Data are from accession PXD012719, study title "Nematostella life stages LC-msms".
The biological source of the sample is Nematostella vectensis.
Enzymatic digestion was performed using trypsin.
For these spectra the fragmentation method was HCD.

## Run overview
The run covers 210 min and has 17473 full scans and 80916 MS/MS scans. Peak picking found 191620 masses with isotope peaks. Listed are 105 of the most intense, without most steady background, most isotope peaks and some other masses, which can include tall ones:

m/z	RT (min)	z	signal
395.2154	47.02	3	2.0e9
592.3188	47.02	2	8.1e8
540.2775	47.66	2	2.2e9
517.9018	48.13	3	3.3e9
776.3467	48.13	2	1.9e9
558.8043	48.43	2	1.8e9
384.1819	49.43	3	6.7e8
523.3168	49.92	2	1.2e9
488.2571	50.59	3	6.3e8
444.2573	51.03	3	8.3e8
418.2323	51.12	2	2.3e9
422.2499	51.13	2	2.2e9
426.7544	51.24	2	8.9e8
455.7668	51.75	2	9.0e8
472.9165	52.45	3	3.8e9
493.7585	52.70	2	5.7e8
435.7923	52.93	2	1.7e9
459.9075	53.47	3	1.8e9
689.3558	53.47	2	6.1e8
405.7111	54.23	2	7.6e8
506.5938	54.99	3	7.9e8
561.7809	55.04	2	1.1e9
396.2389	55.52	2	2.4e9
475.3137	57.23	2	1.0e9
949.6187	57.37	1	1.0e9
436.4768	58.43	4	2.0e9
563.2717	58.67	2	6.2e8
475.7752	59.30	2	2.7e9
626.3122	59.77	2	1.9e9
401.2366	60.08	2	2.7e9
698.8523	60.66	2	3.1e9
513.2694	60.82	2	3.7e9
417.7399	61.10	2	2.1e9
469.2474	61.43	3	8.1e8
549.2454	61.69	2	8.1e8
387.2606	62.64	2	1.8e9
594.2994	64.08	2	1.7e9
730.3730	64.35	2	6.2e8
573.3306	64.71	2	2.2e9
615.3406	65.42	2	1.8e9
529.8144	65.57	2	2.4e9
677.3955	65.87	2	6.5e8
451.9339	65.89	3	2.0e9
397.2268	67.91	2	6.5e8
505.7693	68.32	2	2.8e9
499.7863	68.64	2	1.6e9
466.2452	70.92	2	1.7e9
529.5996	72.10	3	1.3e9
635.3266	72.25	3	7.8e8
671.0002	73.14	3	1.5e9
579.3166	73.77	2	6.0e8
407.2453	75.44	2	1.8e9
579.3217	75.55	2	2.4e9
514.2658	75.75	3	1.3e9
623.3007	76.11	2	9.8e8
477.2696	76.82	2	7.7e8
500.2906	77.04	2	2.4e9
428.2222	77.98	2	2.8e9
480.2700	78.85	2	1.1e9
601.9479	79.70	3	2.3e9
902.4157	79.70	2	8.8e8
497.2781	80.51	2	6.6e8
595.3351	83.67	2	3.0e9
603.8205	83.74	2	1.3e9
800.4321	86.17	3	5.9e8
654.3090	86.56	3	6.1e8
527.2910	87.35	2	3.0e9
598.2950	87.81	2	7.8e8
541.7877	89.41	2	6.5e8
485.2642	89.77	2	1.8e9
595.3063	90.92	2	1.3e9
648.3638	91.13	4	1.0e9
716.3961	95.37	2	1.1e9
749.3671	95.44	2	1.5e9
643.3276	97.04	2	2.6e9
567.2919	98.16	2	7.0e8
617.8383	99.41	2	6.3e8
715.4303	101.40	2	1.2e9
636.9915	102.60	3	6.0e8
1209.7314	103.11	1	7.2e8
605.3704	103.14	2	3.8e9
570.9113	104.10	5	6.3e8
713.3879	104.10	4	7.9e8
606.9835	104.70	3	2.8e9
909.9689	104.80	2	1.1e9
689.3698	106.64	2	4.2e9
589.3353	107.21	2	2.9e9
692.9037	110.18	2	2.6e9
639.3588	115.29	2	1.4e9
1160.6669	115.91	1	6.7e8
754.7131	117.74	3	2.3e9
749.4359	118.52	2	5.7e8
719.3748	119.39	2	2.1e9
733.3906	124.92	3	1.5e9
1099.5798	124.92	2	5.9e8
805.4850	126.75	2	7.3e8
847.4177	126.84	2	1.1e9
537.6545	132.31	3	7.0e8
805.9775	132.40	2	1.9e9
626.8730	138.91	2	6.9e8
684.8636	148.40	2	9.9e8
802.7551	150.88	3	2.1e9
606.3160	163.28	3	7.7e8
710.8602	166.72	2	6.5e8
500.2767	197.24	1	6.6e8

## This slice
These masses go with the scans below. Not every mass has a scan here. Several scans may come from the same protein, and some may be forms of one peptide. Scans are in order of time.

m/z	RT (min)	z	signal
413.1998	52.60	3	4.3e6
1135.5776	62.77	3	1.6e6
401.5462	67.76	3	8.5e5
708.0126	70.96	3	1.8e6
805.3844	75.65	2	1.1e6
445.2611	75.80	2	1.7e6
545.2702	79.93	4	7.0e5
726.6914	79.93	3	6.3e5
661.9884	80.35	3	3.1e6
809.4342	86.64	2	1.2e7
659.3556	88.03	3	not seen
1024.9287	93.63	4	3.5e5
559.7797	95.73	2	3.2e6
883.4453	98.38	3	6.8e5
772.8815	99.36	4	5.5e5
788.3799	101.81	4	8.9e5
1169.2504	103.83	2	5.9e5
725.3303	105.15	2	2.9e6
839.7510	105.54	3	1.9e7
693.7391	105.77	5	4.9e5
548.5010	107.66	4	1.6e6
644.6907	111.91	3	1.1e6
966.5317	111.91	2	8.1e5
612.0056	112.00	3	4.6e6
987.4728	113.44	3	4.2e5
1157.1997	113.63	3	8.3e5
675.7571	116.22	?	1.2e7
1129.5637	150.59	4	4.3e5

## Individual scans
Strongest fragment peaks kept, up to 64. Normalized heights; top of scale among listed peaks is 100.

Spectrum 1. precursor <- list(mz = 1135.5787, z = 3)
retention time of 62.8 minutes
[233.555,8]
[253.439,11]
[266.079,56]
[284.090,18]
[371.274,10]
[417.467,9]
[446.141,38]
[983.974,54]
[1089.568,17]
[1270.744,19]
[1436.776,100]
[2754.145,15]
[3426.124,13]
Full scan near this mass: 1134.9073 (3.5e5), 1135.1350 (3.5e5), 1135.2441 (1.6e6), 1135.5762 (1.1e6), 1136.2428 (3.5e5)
Ion assignments: none
Best hit: no peptide assigned

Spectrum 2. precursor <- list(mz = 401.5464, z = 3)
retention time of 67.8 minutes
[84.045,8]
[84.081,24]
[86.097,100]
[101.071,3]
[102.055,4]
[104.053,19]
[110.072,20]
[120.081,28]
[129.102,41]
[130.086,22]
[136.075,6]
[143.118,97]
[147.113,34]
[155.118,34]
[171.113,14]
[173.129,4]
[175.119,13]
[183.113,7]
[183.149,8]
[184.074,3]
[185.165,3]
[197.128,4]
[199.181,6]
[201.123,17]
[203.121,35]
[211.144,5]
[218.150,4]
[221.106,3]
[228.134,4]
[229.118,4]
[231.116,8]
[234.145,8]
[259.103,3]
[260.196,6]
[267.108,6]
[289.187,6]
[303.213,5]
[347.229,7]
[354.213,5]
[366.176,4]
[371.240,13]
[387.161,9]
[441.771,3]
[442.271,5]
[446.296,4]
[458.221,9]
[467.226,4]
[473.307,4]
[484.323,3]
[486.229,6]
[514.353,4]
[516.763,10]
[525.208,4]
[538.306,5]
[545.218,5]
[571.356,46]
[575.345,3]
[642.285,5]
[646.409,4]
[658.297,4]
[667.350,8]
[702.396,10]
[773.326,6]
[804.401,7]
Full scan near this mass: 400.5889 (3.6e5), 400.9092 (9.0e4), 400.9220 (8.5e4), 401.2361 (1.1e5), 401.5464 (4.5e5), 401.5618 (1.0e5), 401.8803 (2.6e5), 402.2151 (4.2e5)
Ion assignments:
y1 +K 147.113
y2 +I 260.196
y4 +FM 538.306
y5 +E 667.350
y6 +H 804.401
y7^2+ +E 467.226
y8^2+ +V 516.763
b2 +GI 171.113
y1-H2O 129.102
y1-NH3 130.086
y7-H2O^2+ 458.221
a2 143.118
int VE-CO 201.123
int VE 229.118
int EH 267.108
int VEH 366.176
int HEFM 545.218
imm(E-H2O) 84.045
imm(K-NH3) 84.081
imm(L/I) 86.097
imm(E) 102.055
imm(M) 104.053
imm(H) 110.072
imm(F) 120.081
Best hit: GIVEHEFMIK
Reliability: firm

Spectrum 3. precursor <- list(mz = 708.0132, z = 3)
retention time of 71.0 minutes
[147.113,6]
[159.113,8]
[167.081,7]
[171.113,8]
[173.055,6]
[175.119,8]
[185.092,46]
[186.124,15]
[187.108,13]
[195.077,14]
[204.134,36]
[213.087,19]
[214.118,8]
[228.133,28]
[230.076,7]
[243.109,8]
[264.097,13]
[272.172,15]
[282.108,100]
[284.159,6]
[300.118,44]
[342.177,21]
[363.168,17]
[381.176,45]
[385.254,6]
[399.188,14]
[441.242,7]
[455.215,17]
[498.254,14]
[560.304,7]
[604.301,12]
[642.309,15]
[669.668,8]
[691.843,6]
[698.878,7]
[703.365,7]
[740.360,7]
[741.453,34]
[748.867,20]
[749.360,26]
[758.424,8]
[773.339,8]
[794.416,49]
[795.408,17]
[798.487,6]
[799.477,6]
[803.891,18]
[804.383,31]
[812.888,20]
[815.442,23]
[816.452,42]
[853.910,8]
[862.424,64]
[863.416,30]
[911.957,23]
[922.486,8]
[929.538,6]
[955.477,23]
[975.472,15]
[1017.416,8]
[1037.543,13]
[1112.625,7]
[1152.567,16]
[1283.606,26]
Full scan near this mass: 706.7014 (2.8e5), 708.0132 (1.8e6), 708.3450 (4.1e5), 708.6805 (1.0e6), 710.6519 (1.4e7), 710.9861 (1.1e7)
Ion assignments:
y1 +K 147.113
y2 +G 204.134
y5 +QLD 560.304
y7 +PH 794.416
y9 +DK 1037.543
y10 +D 1152.567
y11 +M 1283.606
y11^2+ 642.309
y12^2+ +V 691.843
y13^2+ +N 748.867
y14^2+ +Q 812.888
y15^2+ +V 862.424
y16^2+ +V 911.957
y17^2+ +S 955.477
y18^3+ +P 669.668
b2 +DP 213.087
b3 +S 300.118
b4 +V 399.188
b5 +V 498.254
b7 +QN 740.360
y2-H2O 186.124
y2-NH3 187.108
y14-H2O^2+ 803.891
y14-NH3^2+ 804.383
y15-NH3^2+ 853.910
b2-H2O 195.077
b3-H2O 282.108
b4-H2O 381.176
a2 185.092
int DG 173.055
int NV 214.118
int VQ 228.133
int QN 243.109
int PSV 284.159
int VQN 342.177
int VVQN 441.242
Best hit: DPSVVQNVMDDKPHQLDGK
Reliability: firm

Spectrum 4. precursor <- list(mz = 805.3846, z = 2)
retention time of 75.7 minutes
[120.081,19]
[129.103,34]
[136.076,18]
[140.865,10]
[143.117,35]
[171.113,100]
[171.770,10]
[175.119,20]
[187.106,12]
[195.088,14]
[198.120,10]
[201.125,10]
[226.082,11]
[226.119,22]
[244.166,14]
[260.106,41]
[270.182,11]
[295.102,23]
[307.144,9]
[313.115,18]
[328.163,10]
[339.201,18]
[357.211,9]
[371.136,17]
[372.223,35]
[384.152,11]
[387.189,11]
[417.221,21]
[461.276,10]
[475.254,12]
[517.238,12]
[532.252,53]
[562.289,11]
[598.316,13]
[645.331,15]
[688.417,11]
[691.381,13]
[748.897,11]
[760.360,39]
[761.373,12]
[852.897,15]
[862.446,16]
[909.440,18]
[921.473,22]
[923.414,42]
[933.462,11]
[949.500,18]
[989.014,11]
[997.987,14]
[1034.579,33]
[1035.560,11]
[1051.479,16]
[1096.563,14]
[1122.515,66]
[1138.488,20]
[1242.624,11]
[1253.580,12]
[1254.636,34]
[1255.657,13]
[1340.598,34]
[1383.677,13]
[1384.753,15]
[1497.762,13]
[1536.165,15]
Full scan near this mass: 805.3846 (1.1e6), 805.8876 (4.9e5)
Ion assignments:
y1 +R 175.119
y3 +NQ 417.221
y4 +D 532.252
y5 +I 645.331
y6 +D 760.360
y7 +Y 923.414
y8 +Q 1051.479
y9 +A 1122.515
y10 +M 1253.580
y11 +S 1340.598
b2 +AV 171.113
b3 +V 270.182
b4 +S 357.211
y8-H2O^2+ 517.238
b4-H2O 339.201
a2 143.117
int VS 187.106
imm(Y) 136.076
Best hit: AVVSMAQYDIDNQR
Reliability: firm

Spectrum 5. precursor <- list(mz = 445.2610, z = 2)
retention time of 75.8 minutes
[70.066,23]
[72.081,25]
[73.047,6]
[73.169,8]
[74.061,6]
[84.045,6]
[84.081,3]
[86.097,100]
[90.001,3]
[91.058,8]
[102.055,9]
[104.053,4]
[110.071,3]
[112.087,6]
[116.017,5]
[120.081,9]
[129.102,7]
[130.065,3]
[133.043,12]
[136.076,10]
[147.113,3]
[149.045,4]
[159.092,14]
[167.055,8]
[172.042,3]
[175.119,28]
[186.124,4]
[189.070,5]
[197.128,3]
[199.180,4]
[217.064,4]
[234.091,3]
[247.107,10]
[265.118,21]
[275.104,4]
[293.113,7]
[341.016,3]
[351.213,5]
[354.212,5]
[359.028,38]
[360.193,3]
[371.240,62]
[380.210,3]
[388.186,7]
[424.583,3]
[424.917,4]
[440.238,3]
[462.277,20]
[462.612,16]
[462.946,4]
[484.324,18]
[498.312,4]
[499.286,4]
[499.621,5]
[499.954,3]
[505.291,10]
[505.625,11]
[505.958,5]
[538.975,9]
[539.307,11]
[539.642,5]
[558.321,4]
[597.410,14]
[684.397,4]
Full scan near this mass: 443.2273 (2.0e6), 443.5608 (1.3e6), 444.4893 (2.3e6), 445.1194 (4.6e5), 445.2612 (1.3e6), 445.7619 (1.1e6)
Ion assignments:
y1 +R 175.119
y3 +PV 371.240
y4 +L 484.324
y5 +L 597.410
b2 +EY 293.113
y3-NH3 354.212
b2-H2O 275.104
b3-H2O 388.186
a1 102.055
a2 265.118
int PV 197.128
imm(P) 70.066
imm(V) 72.081
imm(E-H2O) 84.045
imm(L/I) 86.097
imm(R-NH3) 112.087
imm(Y) 136.076
Best hit: EYLLPVR
Reliability: firm

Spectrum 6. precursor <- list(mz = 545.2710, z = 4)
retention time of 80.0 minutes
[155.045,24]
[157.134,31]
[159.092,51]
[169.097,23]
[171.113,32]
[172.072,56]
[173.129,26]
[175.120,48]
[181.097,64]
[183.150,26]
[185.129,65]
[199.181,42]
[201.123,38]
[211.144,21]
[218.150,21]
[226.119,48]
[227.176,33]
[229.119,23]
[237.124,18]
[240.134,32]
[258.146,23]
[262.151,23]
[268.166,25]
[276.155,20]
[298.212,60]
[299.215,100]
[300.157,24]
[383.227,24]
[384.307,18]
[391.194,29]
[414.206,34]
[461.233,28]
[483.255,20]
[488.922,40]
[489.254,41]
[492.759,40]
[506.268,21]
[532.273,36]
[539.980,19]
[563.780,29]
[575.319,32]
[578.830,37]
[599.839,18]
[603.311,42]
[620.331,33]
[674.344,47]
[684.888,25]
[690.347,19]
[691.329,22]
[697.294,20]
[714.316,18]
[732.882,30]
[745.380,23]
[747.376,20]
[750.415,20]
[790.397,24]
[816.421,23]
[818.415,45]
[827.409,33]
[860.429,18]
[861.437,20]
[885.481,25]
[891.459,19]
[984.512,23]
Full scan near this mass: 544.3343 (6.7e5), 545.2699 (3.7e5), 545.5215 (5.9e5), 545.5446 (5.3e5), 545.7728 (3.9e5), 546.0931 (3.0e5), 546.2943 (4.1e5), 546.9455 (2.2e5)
Ion assignments:
y2 +EK 276.155
y4 +WI 575.319
y5 +D 690.347
y6 +H 827.409
y6^2+ 414.206
y8^2+ +AL 506.268
y9^2+ +D 563.780
y12^2+ +PQI 732.882
y12^3+ 488.922
b2 +GN 172.072
b7 714.316
y2-H2O 258.146
b2-NH3 155.045
b7-NH3 697.294
int IDA 300.157
imm(W) 159.092
y12^3+ isotope 489.254
Best hit: GNADNKNPQIDALHDWIEK
Reliability: firm

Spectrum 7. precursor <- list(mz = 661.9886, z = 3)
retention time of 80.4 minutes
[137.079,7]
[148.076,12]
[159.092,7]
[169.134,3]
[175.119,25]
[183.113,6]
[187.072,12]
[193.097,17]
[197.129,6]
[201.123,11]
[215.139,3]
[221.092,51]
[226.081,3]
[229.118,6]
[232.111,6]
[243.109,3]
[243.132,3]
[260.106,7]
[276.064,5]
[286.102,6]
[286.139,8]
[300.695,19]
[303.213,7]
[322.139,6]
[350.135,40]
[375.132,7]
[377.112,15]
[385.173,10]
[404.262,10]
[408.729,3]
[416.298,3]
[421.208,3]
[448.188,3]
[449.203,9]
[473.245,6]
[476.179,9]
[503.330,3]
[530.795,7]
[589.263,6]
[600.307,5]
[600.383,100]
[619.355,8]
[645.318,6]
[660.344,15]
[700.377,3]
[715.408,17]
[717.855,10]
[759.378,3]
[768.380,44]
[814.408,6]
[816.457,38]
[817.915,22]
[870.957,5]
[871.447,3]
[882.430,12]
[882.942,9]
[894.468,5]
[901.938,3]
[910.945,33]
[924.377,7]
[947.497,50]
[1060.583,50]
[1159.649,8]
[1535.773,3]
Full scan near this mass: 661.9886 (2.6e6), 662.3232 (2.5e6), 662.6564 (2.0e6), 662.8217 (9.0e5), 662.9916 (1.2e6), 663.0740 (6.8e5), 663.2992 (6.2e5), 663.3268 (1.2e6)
Ion assignments:
y1 +R 175.119
y2 +K 303.213
y3 +T 404.262
y4 +V 503.330
y5 +P 600.383
y5^2+ 300.695
y6 +D 715.408
y7 +T 816.457
y7^2+ 408.729
y8 +M 947.497
y9 +L 1060.583
y9^2+ 530.795
y10 +V 1159.649
y11^2+ +C(+57.02) 660.344
y12^2+ +D 717.855
y13^2+ +T 768.380
y14^2+ +V 817.915
y15^2+ +E 882.430
y16^2+ +G 910.945
b2 +YG 221.092
b3 +E 350.135
b4 +V 449.203
b8 924.377
y13-H2O^2+ 759.378
y16-H2O^2+ 901.938
a2 193.097
a3 322.139
a4 421.208
int PV-CO 169.134
int VT-H2O 183.113
int GE 187.072
int PV 197.129
int VT 201.123
int EV 229.118
int C(+57.02)V-CO 232.111
int C(+57.02)V 260.106
int DC(+57.02) 276.064
int GEV 286.139
int DC(+57.02)V 375.132
int TDC(+57.02) 377.112
int VTDC(+57.02) 476.179
Best hit: YGEVTDC(+57.02)VLMTDPVTKR
Reliability: firm

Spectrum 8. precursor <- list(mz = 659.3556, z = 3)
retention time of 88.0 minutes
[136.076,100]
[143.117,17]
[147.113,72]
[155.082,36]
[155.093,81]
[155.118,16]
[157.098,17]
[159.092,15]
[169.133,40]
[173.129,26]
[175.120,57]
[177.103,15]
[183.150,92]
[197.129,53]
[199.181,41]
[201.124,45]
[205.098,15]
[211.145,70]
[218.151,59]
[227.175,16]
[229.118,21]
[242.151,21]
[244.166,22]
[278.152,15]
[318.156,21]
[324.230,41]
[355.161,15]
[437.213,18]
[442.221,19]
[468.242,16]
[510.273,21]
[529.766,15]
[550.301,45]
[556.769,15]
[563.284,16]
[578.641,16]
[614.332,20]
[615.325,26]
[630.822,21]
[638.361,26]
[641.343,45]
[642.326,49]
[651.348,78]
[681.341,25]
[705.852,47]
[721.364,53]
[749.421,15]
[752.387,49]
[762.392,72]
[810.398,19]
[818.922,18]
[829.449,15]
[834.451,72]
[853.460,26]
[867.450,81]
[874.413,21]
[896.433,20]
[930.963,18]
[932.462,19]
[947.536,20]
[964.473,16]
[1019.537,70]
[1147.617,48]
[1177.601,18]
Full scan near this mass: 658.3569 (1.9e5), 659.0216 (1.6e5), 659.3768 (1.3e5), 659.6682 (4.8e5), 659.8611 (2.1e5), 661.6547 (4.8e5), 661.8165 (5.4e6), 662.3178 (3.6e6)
Ion assignments:
y1 +K 147.113
y2 +A 218.151
y12^2+ 705.852
y13^2+ +L 762.392
y15^2+ +PI 867.450
y15^3+ 578.641
b3 +AAV 242.151
y2-NH3 201.124
b12-H2O^2+ 638.361
Best hit: AAVPILVVC(+57.02)NKQDFAMAK with an M+1 precursor
Reliability: fair

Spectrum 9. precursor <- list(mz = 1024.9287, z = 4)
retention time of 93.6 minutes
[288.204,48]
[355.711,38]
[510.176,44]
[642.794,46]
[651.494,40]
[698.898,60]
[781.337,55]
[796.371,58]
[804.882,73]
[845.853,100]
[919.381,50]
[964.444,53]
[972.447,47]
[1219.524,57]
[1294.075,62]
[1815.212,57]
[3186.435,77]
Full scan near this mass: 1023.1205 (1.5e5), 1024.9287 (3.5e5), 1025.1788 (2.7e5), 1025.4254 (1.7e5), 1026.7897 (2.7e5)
Ion assignments: none
Best hit: unidentified

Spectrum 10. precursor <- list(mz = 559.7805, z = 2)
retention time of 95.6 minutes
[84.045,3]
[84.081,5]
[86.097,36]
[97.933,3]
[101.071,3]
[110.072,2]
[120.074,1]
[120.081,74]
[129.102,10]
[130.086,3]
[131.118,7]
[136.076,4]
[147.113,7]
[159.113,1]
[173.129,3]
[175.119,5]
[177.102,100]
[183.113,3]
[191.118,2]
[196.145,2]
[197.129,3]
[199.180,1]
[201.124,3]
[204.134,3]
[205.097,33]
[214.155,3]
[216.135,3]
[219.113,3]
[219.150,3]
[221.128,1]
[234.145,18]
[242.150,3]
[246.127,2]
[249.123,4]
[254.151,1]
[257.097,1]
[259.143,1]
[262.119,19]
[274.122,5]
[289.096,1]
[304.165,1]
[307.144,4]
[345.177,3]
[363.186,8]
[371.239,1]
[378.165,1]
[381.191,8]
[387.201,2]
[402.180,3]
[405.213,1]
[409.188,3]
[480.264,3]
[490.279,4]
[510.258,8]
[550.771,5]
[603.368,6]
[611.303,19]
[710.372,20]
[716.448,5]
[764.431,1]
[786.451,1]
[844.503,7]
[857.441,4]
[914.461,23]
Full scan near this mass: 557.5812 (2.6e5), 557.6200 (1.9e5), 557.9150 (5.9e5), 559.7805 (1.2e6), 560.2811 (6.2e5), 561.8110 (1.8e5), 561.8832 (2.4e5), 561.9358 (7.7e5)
Ion assignments:
y1 +K 147.113
y2 +S 234.145
y3 +E 363.186
y4 +F 510.258
y5 +T 611.303
y6 +V 710.372
y7 +F 857.441
y8 +G 914.461
b2 +GF 205.097
b3 +G 262.119
b4 +F 409.188
y1-H2O 129.102
y1-NH3 130.086
y2-H2O 216.135
y3-H2O 345.177
a2 177.102
a4 381.191
p-H2O^2+ 550.771
int VT-CO 173.129
int VT-H2O 183.113
int VT 201.124
int TF-CO 221.128
int TF 249.123
int GFV 304.165
int TFE 378.165
int GFVT 405.213
imm(E-H2O) 84.045
imm(K-NH3) 84.081
imm(F) 120.081
Best hit: GFGFVTFESK
Reliability: firm

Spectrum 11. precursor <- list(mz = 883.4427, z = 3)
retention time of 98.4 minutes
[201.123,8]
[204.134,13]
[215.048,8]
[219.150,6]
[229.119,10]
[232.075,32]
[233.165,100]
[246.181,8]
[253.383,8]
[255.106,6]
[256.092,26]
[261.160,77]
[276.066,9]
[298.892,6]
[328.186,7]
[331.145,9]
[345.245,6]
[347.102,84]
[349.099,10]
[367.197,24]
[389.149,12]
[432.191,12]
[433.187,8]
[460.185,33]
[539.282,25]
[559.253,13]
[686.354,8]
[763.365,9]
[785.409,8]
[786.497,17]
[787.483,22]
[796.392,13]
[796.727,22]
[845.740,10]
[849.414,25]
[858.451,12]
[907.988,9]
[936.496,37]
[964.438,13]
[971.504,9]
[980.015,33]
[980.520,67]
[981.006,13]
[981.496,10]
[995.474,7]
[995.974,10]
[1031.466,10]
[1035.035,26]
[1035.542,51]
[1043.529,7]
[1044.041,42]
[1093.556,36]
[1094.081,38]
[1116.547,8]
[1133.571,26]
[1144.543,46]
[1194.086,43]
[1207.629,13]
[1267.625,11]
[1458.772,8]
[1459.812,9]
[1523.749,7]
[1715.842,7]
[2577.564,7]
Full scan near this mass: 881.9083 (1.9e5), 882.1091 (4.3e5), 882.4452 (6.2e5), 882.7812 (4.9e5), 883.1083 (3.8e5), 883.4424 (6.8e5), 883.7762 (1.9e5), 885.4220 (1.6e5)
Ion assignments:
y2 +GK 204.134
y3 +Y 367.197
y5 +TA 539.282
y6 +F 686.354
y7 +Y 849.414
y8 +D 964.438
y17^2+ 995.474
y21^2+ 1144.543
y21^3+ 763.365
y22^2+ +V 1194.086
y22^3+ 796.392
y23^2+ +F 1267.625
b2 +IF 261.160
b18^2+ 981.496
a2 233.165
y22^3+ isotope 796.727
y17^2+ isotope 995.974
Best hit: IFVGGLAHSTSKQDLEDYFTAYGK with an M+1 precursor
Reliability: good

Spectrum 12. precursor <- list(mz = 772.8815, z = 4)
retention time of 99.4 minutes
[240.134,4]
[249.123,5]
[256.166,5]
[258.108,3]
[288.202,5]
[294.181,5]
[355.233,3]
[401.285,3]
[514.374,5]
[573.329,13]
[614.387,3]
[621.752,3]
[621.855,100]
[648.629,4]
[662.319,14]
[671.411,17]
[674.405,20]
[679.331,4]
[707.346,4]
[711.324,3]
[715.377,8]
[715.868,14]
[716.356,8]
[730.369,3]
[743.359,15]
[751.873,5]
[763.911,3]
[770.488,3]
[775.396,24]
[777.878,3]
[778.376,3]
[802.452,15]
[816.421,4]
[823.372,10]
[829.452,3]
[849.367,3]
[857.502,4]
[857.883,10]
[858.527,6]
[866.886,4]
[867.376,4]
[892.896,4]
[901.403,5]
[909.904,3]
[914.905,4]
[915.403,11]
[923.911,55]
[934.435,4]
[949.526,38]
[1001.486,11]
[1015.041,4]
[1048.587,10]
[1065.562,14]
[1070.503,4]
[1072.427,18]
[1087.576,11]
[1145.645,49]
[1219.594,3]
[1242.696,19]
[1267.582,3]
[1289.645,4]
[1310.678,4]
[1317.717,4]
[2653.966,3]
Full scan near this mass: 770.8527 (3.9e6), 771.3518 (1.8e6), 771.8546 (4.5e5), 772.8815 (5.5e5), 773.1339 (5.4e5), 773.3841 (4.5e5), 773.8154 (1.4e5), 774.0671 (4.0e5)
Ion assignments:
y2 +LR 288.202
y3 +L 401.285
y4 +L 514.374
y5 +C(+57.02) 674.405
y6 +Q 802.452
y7 +F 949.526
y8 +V 1048.587
y9 +P 1145.645
y9^2+ 573.329
y10 +P 1242.696
y10^2+ 621.855
b5 662.319
b6 +I 775.396
b12^2+ 679.331
b13^2+ +Q 743.359
b14^2+ +C(+57.02) 823.372
b15^2+ +S 866.886
b16^2+ +N 923.911
b17^3+ +P 648.629
b19^2+ +PV 1070.503
b24^3+ 934.435
b2-H2O 240.134
b15-H2O^2+ 857.883
b16-H2O^2+ 914.905
b16-NH3^2+ 915.403
int EQ 258.108
int PPV 294.181
Best hit: KEFEQIPGAHGYQC(+57.02)SNPPVFQC(+57.02)LLLR
Reliability: firm

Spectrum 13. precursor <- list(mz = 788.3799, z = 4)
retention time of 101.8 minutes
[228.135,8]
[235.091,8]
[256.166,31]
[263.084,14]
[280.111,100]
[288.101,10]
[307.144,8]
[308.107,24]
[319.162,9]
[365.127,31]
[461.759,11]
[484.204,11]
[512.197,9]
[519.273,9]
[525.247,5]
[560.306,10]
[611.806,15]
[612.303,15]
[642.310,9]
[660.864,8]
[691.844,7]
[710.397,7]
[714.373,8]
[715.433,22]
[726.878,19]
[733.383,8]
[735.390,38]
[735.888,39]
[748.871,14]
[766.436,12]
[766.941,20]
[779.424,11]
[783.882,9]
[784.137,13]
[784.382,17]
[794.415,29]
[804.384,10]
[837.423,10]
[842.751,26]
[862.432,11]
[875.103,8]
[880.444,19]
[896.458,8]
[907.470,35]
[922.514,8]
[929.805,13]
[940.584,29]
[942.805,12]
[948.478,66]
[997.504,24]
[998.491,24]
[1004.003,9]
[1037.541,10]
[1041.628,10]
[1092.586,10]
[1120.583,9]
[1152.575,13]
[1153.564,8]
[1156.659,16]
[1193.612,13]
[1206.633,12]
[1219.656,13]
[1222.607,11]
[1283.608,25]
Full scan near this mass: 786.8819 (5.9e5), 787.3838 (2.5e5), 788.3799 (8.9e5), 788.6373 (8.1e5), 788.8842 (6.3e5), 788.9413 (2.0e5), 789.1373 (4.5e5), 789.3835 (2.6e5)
Against scan 3, this peptide measures about 1028.47 Da heavier. The peaks in common include scan 3's y7, y9, y10, y11, y11^2+, y12^2+, y13^2+ and y15^2+.
Ion assignments:
y3 +DGK 319.162
y5 +QL 560.306
y7 +PH 794.415
y8 +K 922.514
y8^2+ 461.759
y9 +D 1037.541
y9^2+ 519.273
y10 +D 1152.575
y11 +M 1283.608
y11^2+ 642.310
y12^2+ +V 691.844
y13^2+ +N 748.871
y15^2+ +VQ 862.432
y18^2+ +PSV 1004.003
y22^3+ 842.751
y23^3+ +I 880.444
y25^3+ +GF 948.478
y26^3+ +F 997.504
b2 +C(+57.02)F 308.107
b3 +G 365.127
b4 +F 512.197
y14-NH3^2+ 804.384
a2 280.111
a4 484.204
p-H2O^4+ 783.882
p-NH3^4+ 784.137
int VQ 228.135
p-NH3^4+ isotope 784.382
Best hit: C(+57.02)FGFITFRDPSVVQNVMDDKPHQLDGK
Reliability: good

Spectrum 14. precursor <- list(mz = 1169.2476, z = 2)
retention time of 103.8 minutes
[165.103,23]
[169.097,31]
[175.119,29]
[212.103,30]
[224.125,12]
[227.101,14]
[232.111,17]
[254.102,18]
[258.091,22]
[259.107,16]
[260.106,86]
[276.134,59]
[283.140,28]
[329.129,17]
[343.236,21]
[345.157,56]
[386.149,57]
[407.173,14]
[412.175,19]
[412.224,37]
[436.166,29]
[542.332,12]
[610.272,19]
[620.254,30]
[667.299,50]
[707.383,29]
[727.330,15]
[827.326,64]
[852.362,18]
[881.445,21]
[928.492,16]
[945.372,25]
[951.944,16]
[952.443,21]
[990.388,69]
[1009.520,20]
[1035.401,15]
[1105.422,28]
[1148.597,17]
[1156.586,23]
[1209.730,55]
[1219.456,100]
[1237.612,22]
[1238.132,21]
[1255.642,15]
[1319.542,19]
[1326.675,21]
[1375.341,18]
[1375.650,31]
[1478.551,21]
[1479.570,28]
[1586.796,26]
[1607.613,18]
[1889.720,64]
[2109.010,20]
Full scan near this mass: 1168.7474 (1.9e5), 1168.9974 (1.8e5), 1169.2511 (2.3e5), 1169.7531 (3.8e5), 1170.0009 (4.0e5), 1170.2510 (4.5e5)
Ion assignments: none
Best hit: unidentified

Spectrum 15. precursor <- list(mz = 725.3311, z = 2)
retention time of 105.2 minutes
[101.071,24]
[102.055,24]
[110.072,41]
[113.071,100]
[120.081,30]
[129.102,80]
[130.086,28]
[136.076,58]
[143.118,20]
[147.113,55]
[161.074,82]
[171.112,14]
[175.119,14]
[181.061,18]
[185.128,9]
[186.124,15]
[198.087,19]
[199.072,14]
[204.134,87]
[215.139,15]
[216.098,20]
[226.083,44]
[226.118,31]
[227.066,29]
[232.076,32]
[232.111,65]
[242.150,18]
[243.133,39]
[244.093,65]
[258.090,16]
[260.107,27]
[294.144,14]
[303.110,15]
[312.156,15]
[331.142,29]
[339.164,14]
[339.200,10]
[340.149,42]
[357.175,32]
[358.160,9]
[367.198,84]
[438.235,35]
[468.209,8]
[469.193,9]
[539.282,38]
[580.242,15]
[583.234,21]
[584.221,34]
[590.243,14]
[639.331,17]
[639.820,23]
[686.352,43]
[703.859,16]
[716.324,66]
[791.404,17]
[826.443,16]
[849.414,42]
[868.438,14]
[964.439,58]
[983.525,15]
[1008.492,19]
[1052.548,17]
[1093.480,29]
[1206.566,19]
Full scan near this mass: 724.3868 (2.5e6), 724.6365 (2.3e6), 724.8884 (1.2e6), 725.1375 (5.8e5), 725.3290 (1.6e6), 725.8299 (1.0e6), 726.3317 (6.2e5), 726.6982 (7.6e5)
Ion assignments:
y1 +K 147.113
y2 +G 204.134
y3 +Y 367.198
y4 +A 438.235
y5 +T 539.282
y6 +F 686.352
y7 +Y 849.414
y8 +D 964.439
y9 +E 1093.480
y10 +L 1206.566
b2 +QD 244.093
b3 +L 357.175
y1-H2O 129.102
y1-NH3 130.086
y2-H2O 186.124
b2-H2O 226.083
b2-NH3 227.066
b3-H2O 339.164
b3-NH3 340.149
b4-H2O 468.209
b4-NH3 469.193
b5-H2O 583.234
b5-NH3 584.221
a1 101.071
a2 216.098
p-H2O^2+ 716.324
int LE-CO 215.139
int LE 243.133
int DLE 358.160
imm(E) 102.055
imm(F) 120.081
imm(Y) 136.076
Best hit: QDLEDYFTAYGK
Reliability: firm

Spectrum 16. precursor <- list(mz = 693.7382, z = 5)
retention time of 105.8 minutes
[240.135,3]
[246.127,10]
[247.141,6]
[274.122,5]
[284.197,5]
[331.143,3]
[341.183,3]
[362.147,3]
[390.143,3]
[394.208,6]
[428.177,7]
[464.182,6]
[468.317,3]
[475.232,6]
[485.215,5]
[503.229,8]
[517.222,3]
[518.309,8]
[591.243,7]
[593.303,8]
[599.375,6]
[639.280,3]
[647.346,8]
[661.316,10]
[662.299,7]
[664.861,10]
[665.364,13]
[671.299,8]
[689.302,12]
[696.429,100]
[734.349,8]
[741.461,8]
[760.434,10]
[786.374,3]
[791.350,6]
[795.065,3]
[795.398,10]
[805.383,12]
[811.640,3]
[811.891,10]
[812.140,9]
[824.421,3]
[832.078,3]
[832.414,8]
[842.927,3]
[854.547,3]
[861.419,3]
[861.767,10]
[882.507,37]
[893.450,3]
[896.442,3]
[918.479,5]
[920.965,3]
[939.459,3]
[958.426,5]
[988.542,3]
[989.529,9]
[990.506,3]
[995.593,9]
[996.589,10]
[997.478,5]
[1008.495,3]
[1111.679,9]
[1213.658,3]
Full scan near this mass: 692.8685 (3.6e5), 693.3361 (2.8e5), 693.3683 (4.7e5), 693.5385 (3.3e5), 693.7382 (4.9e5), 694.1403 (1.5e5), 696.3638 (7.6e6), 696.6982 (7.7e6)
Ion assignments:
y4 518.309
y5 +E 647.346
y6 +I 760.434
y8 +DI 988.542
y11^2+ +PDK 664.861
y14^2+ +GFD 824.421
y20^3+ 795.065
y22^3+ +AQ 861.419
y24^3+ +YA 939.459
y10-H2O 1213.658
y11^2+ isotope 665.364
y20^3+ isotope 795.398
Best hit: AFPSDQYAAQSQVHFHGFDPDKDIIEVFPR with an M+3 precursor
Reliability: good

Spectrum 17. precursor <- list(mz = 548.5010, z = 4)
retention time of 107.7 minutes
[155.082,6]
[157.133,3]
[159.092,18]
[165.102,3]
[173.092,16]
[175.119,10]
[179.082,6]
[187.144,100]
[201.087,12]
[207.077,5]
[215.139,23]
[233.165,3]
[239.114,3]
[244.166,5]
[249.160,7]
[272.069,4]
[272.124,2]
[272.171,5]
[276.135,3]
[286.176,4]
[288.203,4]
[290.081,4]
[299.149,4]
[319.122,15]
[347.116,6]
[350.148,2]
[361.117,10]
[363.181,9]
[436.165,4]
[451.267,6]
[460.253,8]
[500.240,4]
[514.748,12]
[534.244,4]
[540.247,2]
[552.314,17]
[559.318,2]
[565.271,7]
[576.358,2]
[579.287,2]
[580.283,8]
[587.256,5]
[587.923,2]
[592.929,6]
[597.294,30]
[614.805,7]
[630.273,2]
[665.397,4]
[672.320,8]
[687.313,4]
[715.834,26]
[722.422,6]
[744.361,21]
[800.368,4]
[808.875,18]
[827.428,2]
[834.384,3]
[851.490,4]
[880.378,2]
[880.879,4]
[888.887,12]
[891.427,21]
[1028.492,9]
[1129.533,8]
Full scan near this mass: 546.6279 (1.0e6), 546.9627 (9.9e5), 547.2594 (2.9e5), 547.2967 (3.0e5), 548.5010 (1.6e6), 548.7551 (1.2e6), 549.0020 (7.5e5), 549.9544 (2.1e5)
Ion assignments:
y1 +R 175.119
y3 +GM 363.181
y4 +H 500.240
y5 +P 597.294
y5^2+ 299.149
y6 +F 744.361
y7 +F 891.427
y8 +H 1028.492
y8^2+ 514.748
y9 +T 1129.533
y9^2+ 565.271
y10^2+ +V 614.805
y11^2+ +D 672.320
y12^2+ +S 715.834
y13^2+ +W 808.875
y14^2+ +C(+57.02) 888.887
y14^3+ 592.929
b2 +TL 215.139
b3 +A 286.176
y13-NH3^2+ 800.368
y14-NH3^2+ 880.378
a2 187.144
int AE-CO 173.092
int AE 201.087
int TH 239.114
int EC(+57.02)-H2O 272.069
int EC(+57.02) 290.081
int C(+57.02)W-CO 319.122
int C(+57.02)W 347.116
int AEC(+57.02) 361.117
imm(W) 159.092
Best hit: TLAEC(+57.02)WSDVTHFFPHGMR
Reliability: firm

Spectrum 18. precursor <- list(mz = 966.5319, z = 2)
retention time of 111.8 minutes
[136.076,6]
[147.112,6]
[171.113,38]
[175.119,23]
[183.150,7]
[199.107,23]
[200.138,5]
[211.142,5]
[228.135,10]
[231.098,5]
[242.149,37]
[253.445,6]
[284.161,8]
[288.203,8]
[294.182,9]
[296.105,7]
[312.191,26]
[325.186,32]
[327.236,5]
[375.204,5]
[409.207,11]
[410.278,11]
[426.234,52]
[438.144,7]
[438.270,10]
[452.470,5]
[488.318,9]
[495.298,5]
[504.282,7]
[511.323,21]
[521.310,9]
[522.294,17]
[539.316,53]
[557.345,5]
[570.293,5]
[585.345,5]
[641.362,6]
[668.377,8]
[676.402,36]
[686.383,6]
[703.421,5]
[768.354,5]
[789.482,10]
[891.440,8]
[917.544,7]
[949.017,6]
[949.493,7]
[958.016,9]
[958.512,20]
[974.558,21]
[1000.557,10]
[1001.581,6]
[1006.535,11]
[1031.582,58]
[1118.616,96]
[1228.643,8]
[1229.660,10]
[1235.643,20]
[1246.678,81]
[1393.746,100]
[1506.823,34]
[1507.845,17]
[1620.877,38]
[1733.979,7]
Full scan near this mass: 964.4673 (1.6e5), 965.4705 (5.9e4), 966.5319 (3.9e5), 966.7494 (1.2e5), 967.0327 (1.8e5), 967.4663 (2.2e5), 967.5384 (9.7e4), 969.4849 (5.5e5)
Ion assignments:
y1 +R 175.119
y2 +L 288.203
y4 +TV 488.318
y6 +ST 676.402
y7 +I 789.482
y8 +Q 917.544
y9 +G 974.558
y10 +G 1031.582
y11 +S 1118.616
y12 +Q 1246.678
y13 +F 1393.746
y14 +L 1506.823
y15 +N 1620.877
y16 +L 1733.979
b2 +TP 199.107
b3 +L 312.191
b4 +N 426.234
b5 +L 539.316
b6 +F 686.383
b9 +QSG 958.512
y12-NH3 1229.660
b3-H2O 294.182
b4-NH3 409.207
b5-H2O 521.310
b5-NH3 522.294
b6-H2O 668.377
a2 171.113
a5 511.323
p-NH3^2+ 958.016
int PL-CO 183.150
int LN-CO 200.138
int PL 211.142
int LN 228.135
int QI 242.149
int PLN 325.186
int NLF 375.204
int PLNL 438.270
Best hit: TPLNLFQSGGQISTTVLR
Reliability: firm

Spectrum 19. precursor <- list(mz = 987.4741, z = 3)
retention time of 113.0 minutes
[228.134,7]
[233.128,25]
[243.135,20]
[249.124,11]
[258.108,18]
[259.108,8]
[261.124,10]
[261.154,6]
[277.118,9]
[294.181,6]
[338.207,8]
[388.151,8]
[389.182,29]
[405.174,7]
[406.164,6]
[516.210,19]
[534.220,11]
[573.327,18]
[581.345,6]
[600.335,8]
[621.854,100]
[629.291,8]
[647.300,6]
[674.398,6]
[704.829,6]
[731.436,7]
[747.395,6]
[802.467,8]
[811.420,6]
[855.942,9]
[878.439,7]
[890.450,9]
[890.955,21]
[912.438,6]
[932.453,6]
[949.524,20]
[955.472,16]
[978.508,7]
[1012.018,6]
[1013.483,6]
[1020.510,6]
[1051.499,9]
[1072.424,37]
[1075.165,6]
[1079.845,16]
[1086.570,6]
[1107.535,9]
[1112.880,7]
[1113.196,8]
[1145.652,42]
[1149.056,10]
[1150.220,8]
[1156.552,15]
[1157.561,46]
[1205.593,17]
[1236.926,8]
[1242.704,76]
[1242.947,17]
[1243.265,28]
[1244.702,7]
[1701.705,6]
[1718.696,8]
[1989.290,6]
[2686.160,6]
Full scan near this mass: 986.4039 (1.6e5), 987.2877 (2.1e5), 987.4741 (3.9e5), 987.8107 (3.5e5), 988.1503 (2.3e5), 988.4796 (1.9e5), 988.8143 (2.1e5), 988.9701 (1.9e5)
Compared with scan 12, this peptide measures about 128.10 Da lighter. The peaks in common include scan 12's y5, y6, y7, y9, y9^2+, y10 and y10^2+. Shifted by that mass: that scan's b5 to 534.220 (b4 here), b6 to 647.300 (b5 here).
Ion assignments:
y5 674.398
y6 +Q 802.467
y7 +F 949.524
y9 +PV 1145.652
y9^2+ 573.327
y10 +P 1242.704
y10^2+ 621.854
y20^2+ 1157.561
b2 +EF 277.118
b3 +E 406.164
b4 +Q 534.220
b5 +I 647.300
b15 1718.696
y20-NH3^2+ 1149.056
y21-NH3^2+ 1205.593
b2-H2O 259.108
b3-H2O 388.151
b4-H2O 516.210
b5-H2O 629.291
b15-NH3 1701.705
a2 249.124
int EQ 258.108
int PPV 294.181
int FEQ 405.174
Best hit: EFEQIPGAHGYQC(+57.02)SNPPVFQC(+57.02)LLLR
Reliability: good

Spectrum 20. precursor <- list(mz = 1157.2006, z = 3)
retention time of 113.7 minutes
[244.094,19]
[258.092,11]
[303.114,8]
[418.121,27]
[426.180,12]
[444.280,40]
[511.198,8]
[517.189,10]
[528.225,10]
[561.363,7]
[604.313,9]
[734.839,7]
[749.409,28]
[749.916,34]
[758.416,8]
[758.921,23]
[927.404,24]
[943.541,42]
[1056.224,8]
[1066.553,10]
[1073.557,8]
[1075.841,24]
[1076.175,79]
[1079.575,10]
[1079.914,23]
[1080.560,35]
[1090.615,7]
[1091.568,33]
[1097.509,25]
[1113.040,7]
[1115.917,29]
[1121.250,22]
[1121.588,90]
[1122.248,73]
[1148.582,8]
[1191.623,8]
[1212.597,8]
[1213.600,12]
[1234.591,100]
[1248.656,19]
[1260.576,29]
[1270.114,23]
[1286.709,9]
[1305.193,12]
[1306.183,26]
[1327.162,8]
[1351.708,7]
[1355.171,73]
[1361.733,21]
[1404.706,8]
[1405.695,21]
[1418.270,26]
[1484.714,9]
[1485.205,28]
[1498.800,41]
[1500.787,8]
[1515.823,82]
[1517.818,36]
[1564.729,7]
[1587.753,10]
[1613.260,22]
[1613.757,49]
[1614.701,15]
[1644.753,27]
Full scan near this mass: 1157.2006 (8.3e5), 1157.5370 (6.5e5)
Ion assignments:
y4 444.280
y5 +C(+57.02) 604.313
y7 +C(+57.02)Y 927.404
y9 +GI 1097.509
y10 +Y 1260.576
y13 +PMV 1587.753
y14 +G 1644.753
y22^2+ 1212.597
y23^2+ +D 1270.114
y25^2+ +GI 1355.171
y26^2+ +V 1404.706
y27^2+ +C(+57.02) 1484.714
y28^2+ +C(+57.02) 1564.729
y29^2+ +P 1613.260
y29^3+ 1075.841
b2 +NE 244.094
int PC(+57.02)C(+57.02) 418.121
int PC(+57.02)C(+57.02)V 517.189
y29^3+ isotope 1076.175
y27^2+ isotope 1485.205
y29^2+ isotope 1613.757
Best hit: NEPC(+57.02)C(+57.02)VGIDEAGRGPVLGPMVYGIC(+57.02)YC(+57.02)PLSK with an M+1 precursor
Reliability: good

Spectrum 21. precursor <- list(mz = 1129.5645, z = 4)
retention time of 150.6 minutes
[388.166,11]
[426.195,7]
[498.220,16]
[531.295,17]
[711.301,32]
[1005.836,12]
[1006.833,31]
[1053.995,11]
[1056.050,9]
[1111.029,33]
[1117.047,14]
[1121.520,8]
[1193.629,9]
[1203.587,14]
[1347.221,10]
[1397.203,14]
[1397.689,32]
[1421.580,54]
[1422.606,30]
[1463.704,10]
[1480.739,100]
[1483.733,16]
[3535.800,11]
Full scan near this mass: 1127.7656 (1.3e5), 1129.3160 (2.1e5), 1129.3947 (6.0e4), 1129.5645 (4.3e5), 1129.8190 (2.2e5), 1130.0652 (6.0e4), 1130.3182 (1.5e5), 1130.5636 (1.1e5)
Ion assignments: none
Best hit: no peptide assigned

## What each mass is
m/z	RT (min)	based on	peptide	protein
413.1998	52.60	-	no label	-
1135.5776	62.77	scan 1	no label	-
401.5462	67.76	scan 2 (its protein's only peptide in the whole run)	GIVEHEFMIK	Uncharacterized protein (A7RKI8) (rests on one peptide)
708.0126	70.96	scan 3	DPSVVQNVMDDKPHQLDGK	RRM domain-containing protein (A7SSE1)
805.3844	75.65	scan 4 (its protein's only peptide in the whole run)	AVVSMAQYDIDNQR	napA (rests on one peptide)
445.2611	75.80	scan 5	EYLLPVR	G domain-containing protein (A7SVQ4)
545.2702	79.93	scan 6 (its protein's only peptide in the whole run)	GNADNKNPQIDALHDWIEK	ADP-ribosylation factor-related protein 1 (A7REZ8) (rests on one peptide)
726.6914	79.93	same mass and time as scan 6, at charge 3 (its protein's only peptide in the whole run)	GNADNKNPQIDALHDWIEK	ADP-ribosylation factor-related protein 1 (A7REZ8) (rests on one peptide)
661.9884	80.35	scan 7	YGEVTDC(+57.02)VLMTDPVTKR	RRM domain-containing protein (A7SSE1)
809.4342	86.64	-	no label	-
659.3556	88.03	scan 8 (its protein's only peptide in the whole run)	AAVPILVVC(+57.02)NKQDFAMAK with an M+1 precursor (uncertain)	ADP-ribosylation factor-related protein 1 (A7REZ8), if the peptide is right (rests on one peptide)
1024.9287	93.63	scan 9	no label	-
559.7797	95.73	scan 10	GFGFVTFESK	RRM domain-containing protein (A7SSE1)
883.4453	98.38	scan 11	IFVGGLAHSTSKQDLEDYFTAYGK with an M+1 precursor	RRM domain-containing protein (A7SSE1)
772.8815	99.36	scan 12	KEFEQIPGAHGYQC(+57.02)SNPPVFQC(+57.02)LLLR	kynu
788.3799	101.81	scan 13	C(+57.02)FGFITFRDPSVVQNVMDDKPHQLDGK	RRM domain-containing protein (A7SSE1)
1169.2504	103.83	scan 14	no label	-
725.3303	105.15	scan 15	QDLEDYFTAYGK	RRM domain-containing protein (A7SSE1)
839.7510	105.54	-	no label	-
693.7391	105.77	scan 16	AFPSDQYAAQSQVHFHGFDPDKDIIEVFPR with an M+3 precursor	kynu
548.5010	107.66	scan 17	TLAEC(+57.02)WSDVTHFFPHGMR	G domain-containing protein (A7SVQ4)
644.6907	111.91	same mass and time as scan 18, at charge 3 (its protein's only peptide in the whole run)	TPLNLFQSGGQISTTVLR	Uncharacterized protein (A7T2K9) (rests on one peptide)
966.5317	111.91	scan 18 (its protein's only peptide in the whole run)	TPLNLFQSGGQISTTVLR	Uncharacterized protein (A7T2K9) (rests on one peptide)
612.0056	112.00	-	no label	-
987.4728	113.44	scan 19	EFEQIPGAHGYQC(+57.02)SNPPVFQC(+57.02)LLLR	kynu
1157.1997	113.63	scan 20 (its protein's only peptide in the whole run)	NEPC(+57.02)C(+57.02)VGIDEAGRGPVLGPMVYGIC(+57.02)YC(+57.02)PLSK with an M+1 precursor	Ribonuclease (A7SEB2) (rests on one peptide)
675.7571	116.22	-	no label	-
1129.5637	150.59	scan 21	no label	-

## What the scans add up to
- Scans 3, 7, 10, 11, 13 and 15: 6 peptides of RRM domain-containing protein (NEMVEDRAFT_v1g129799, A7SSE1). These scans cover residues 24-40, 43-69, 96-119 and 136-145 of its 164 residues.
- Scans 5 and 17: 2 peptides of G domain-containing protein (NEMVEDRAFT_v1g218210, A7SVQ4). These scans cover residues 265-271 and 422-439 of its 452 residues.
- Scans 12, 16 and 19: 3 peptides of Kynureninase (kynu, A7SCH8). These scans cover residues 160-189 and 315-340 of its 465 residues.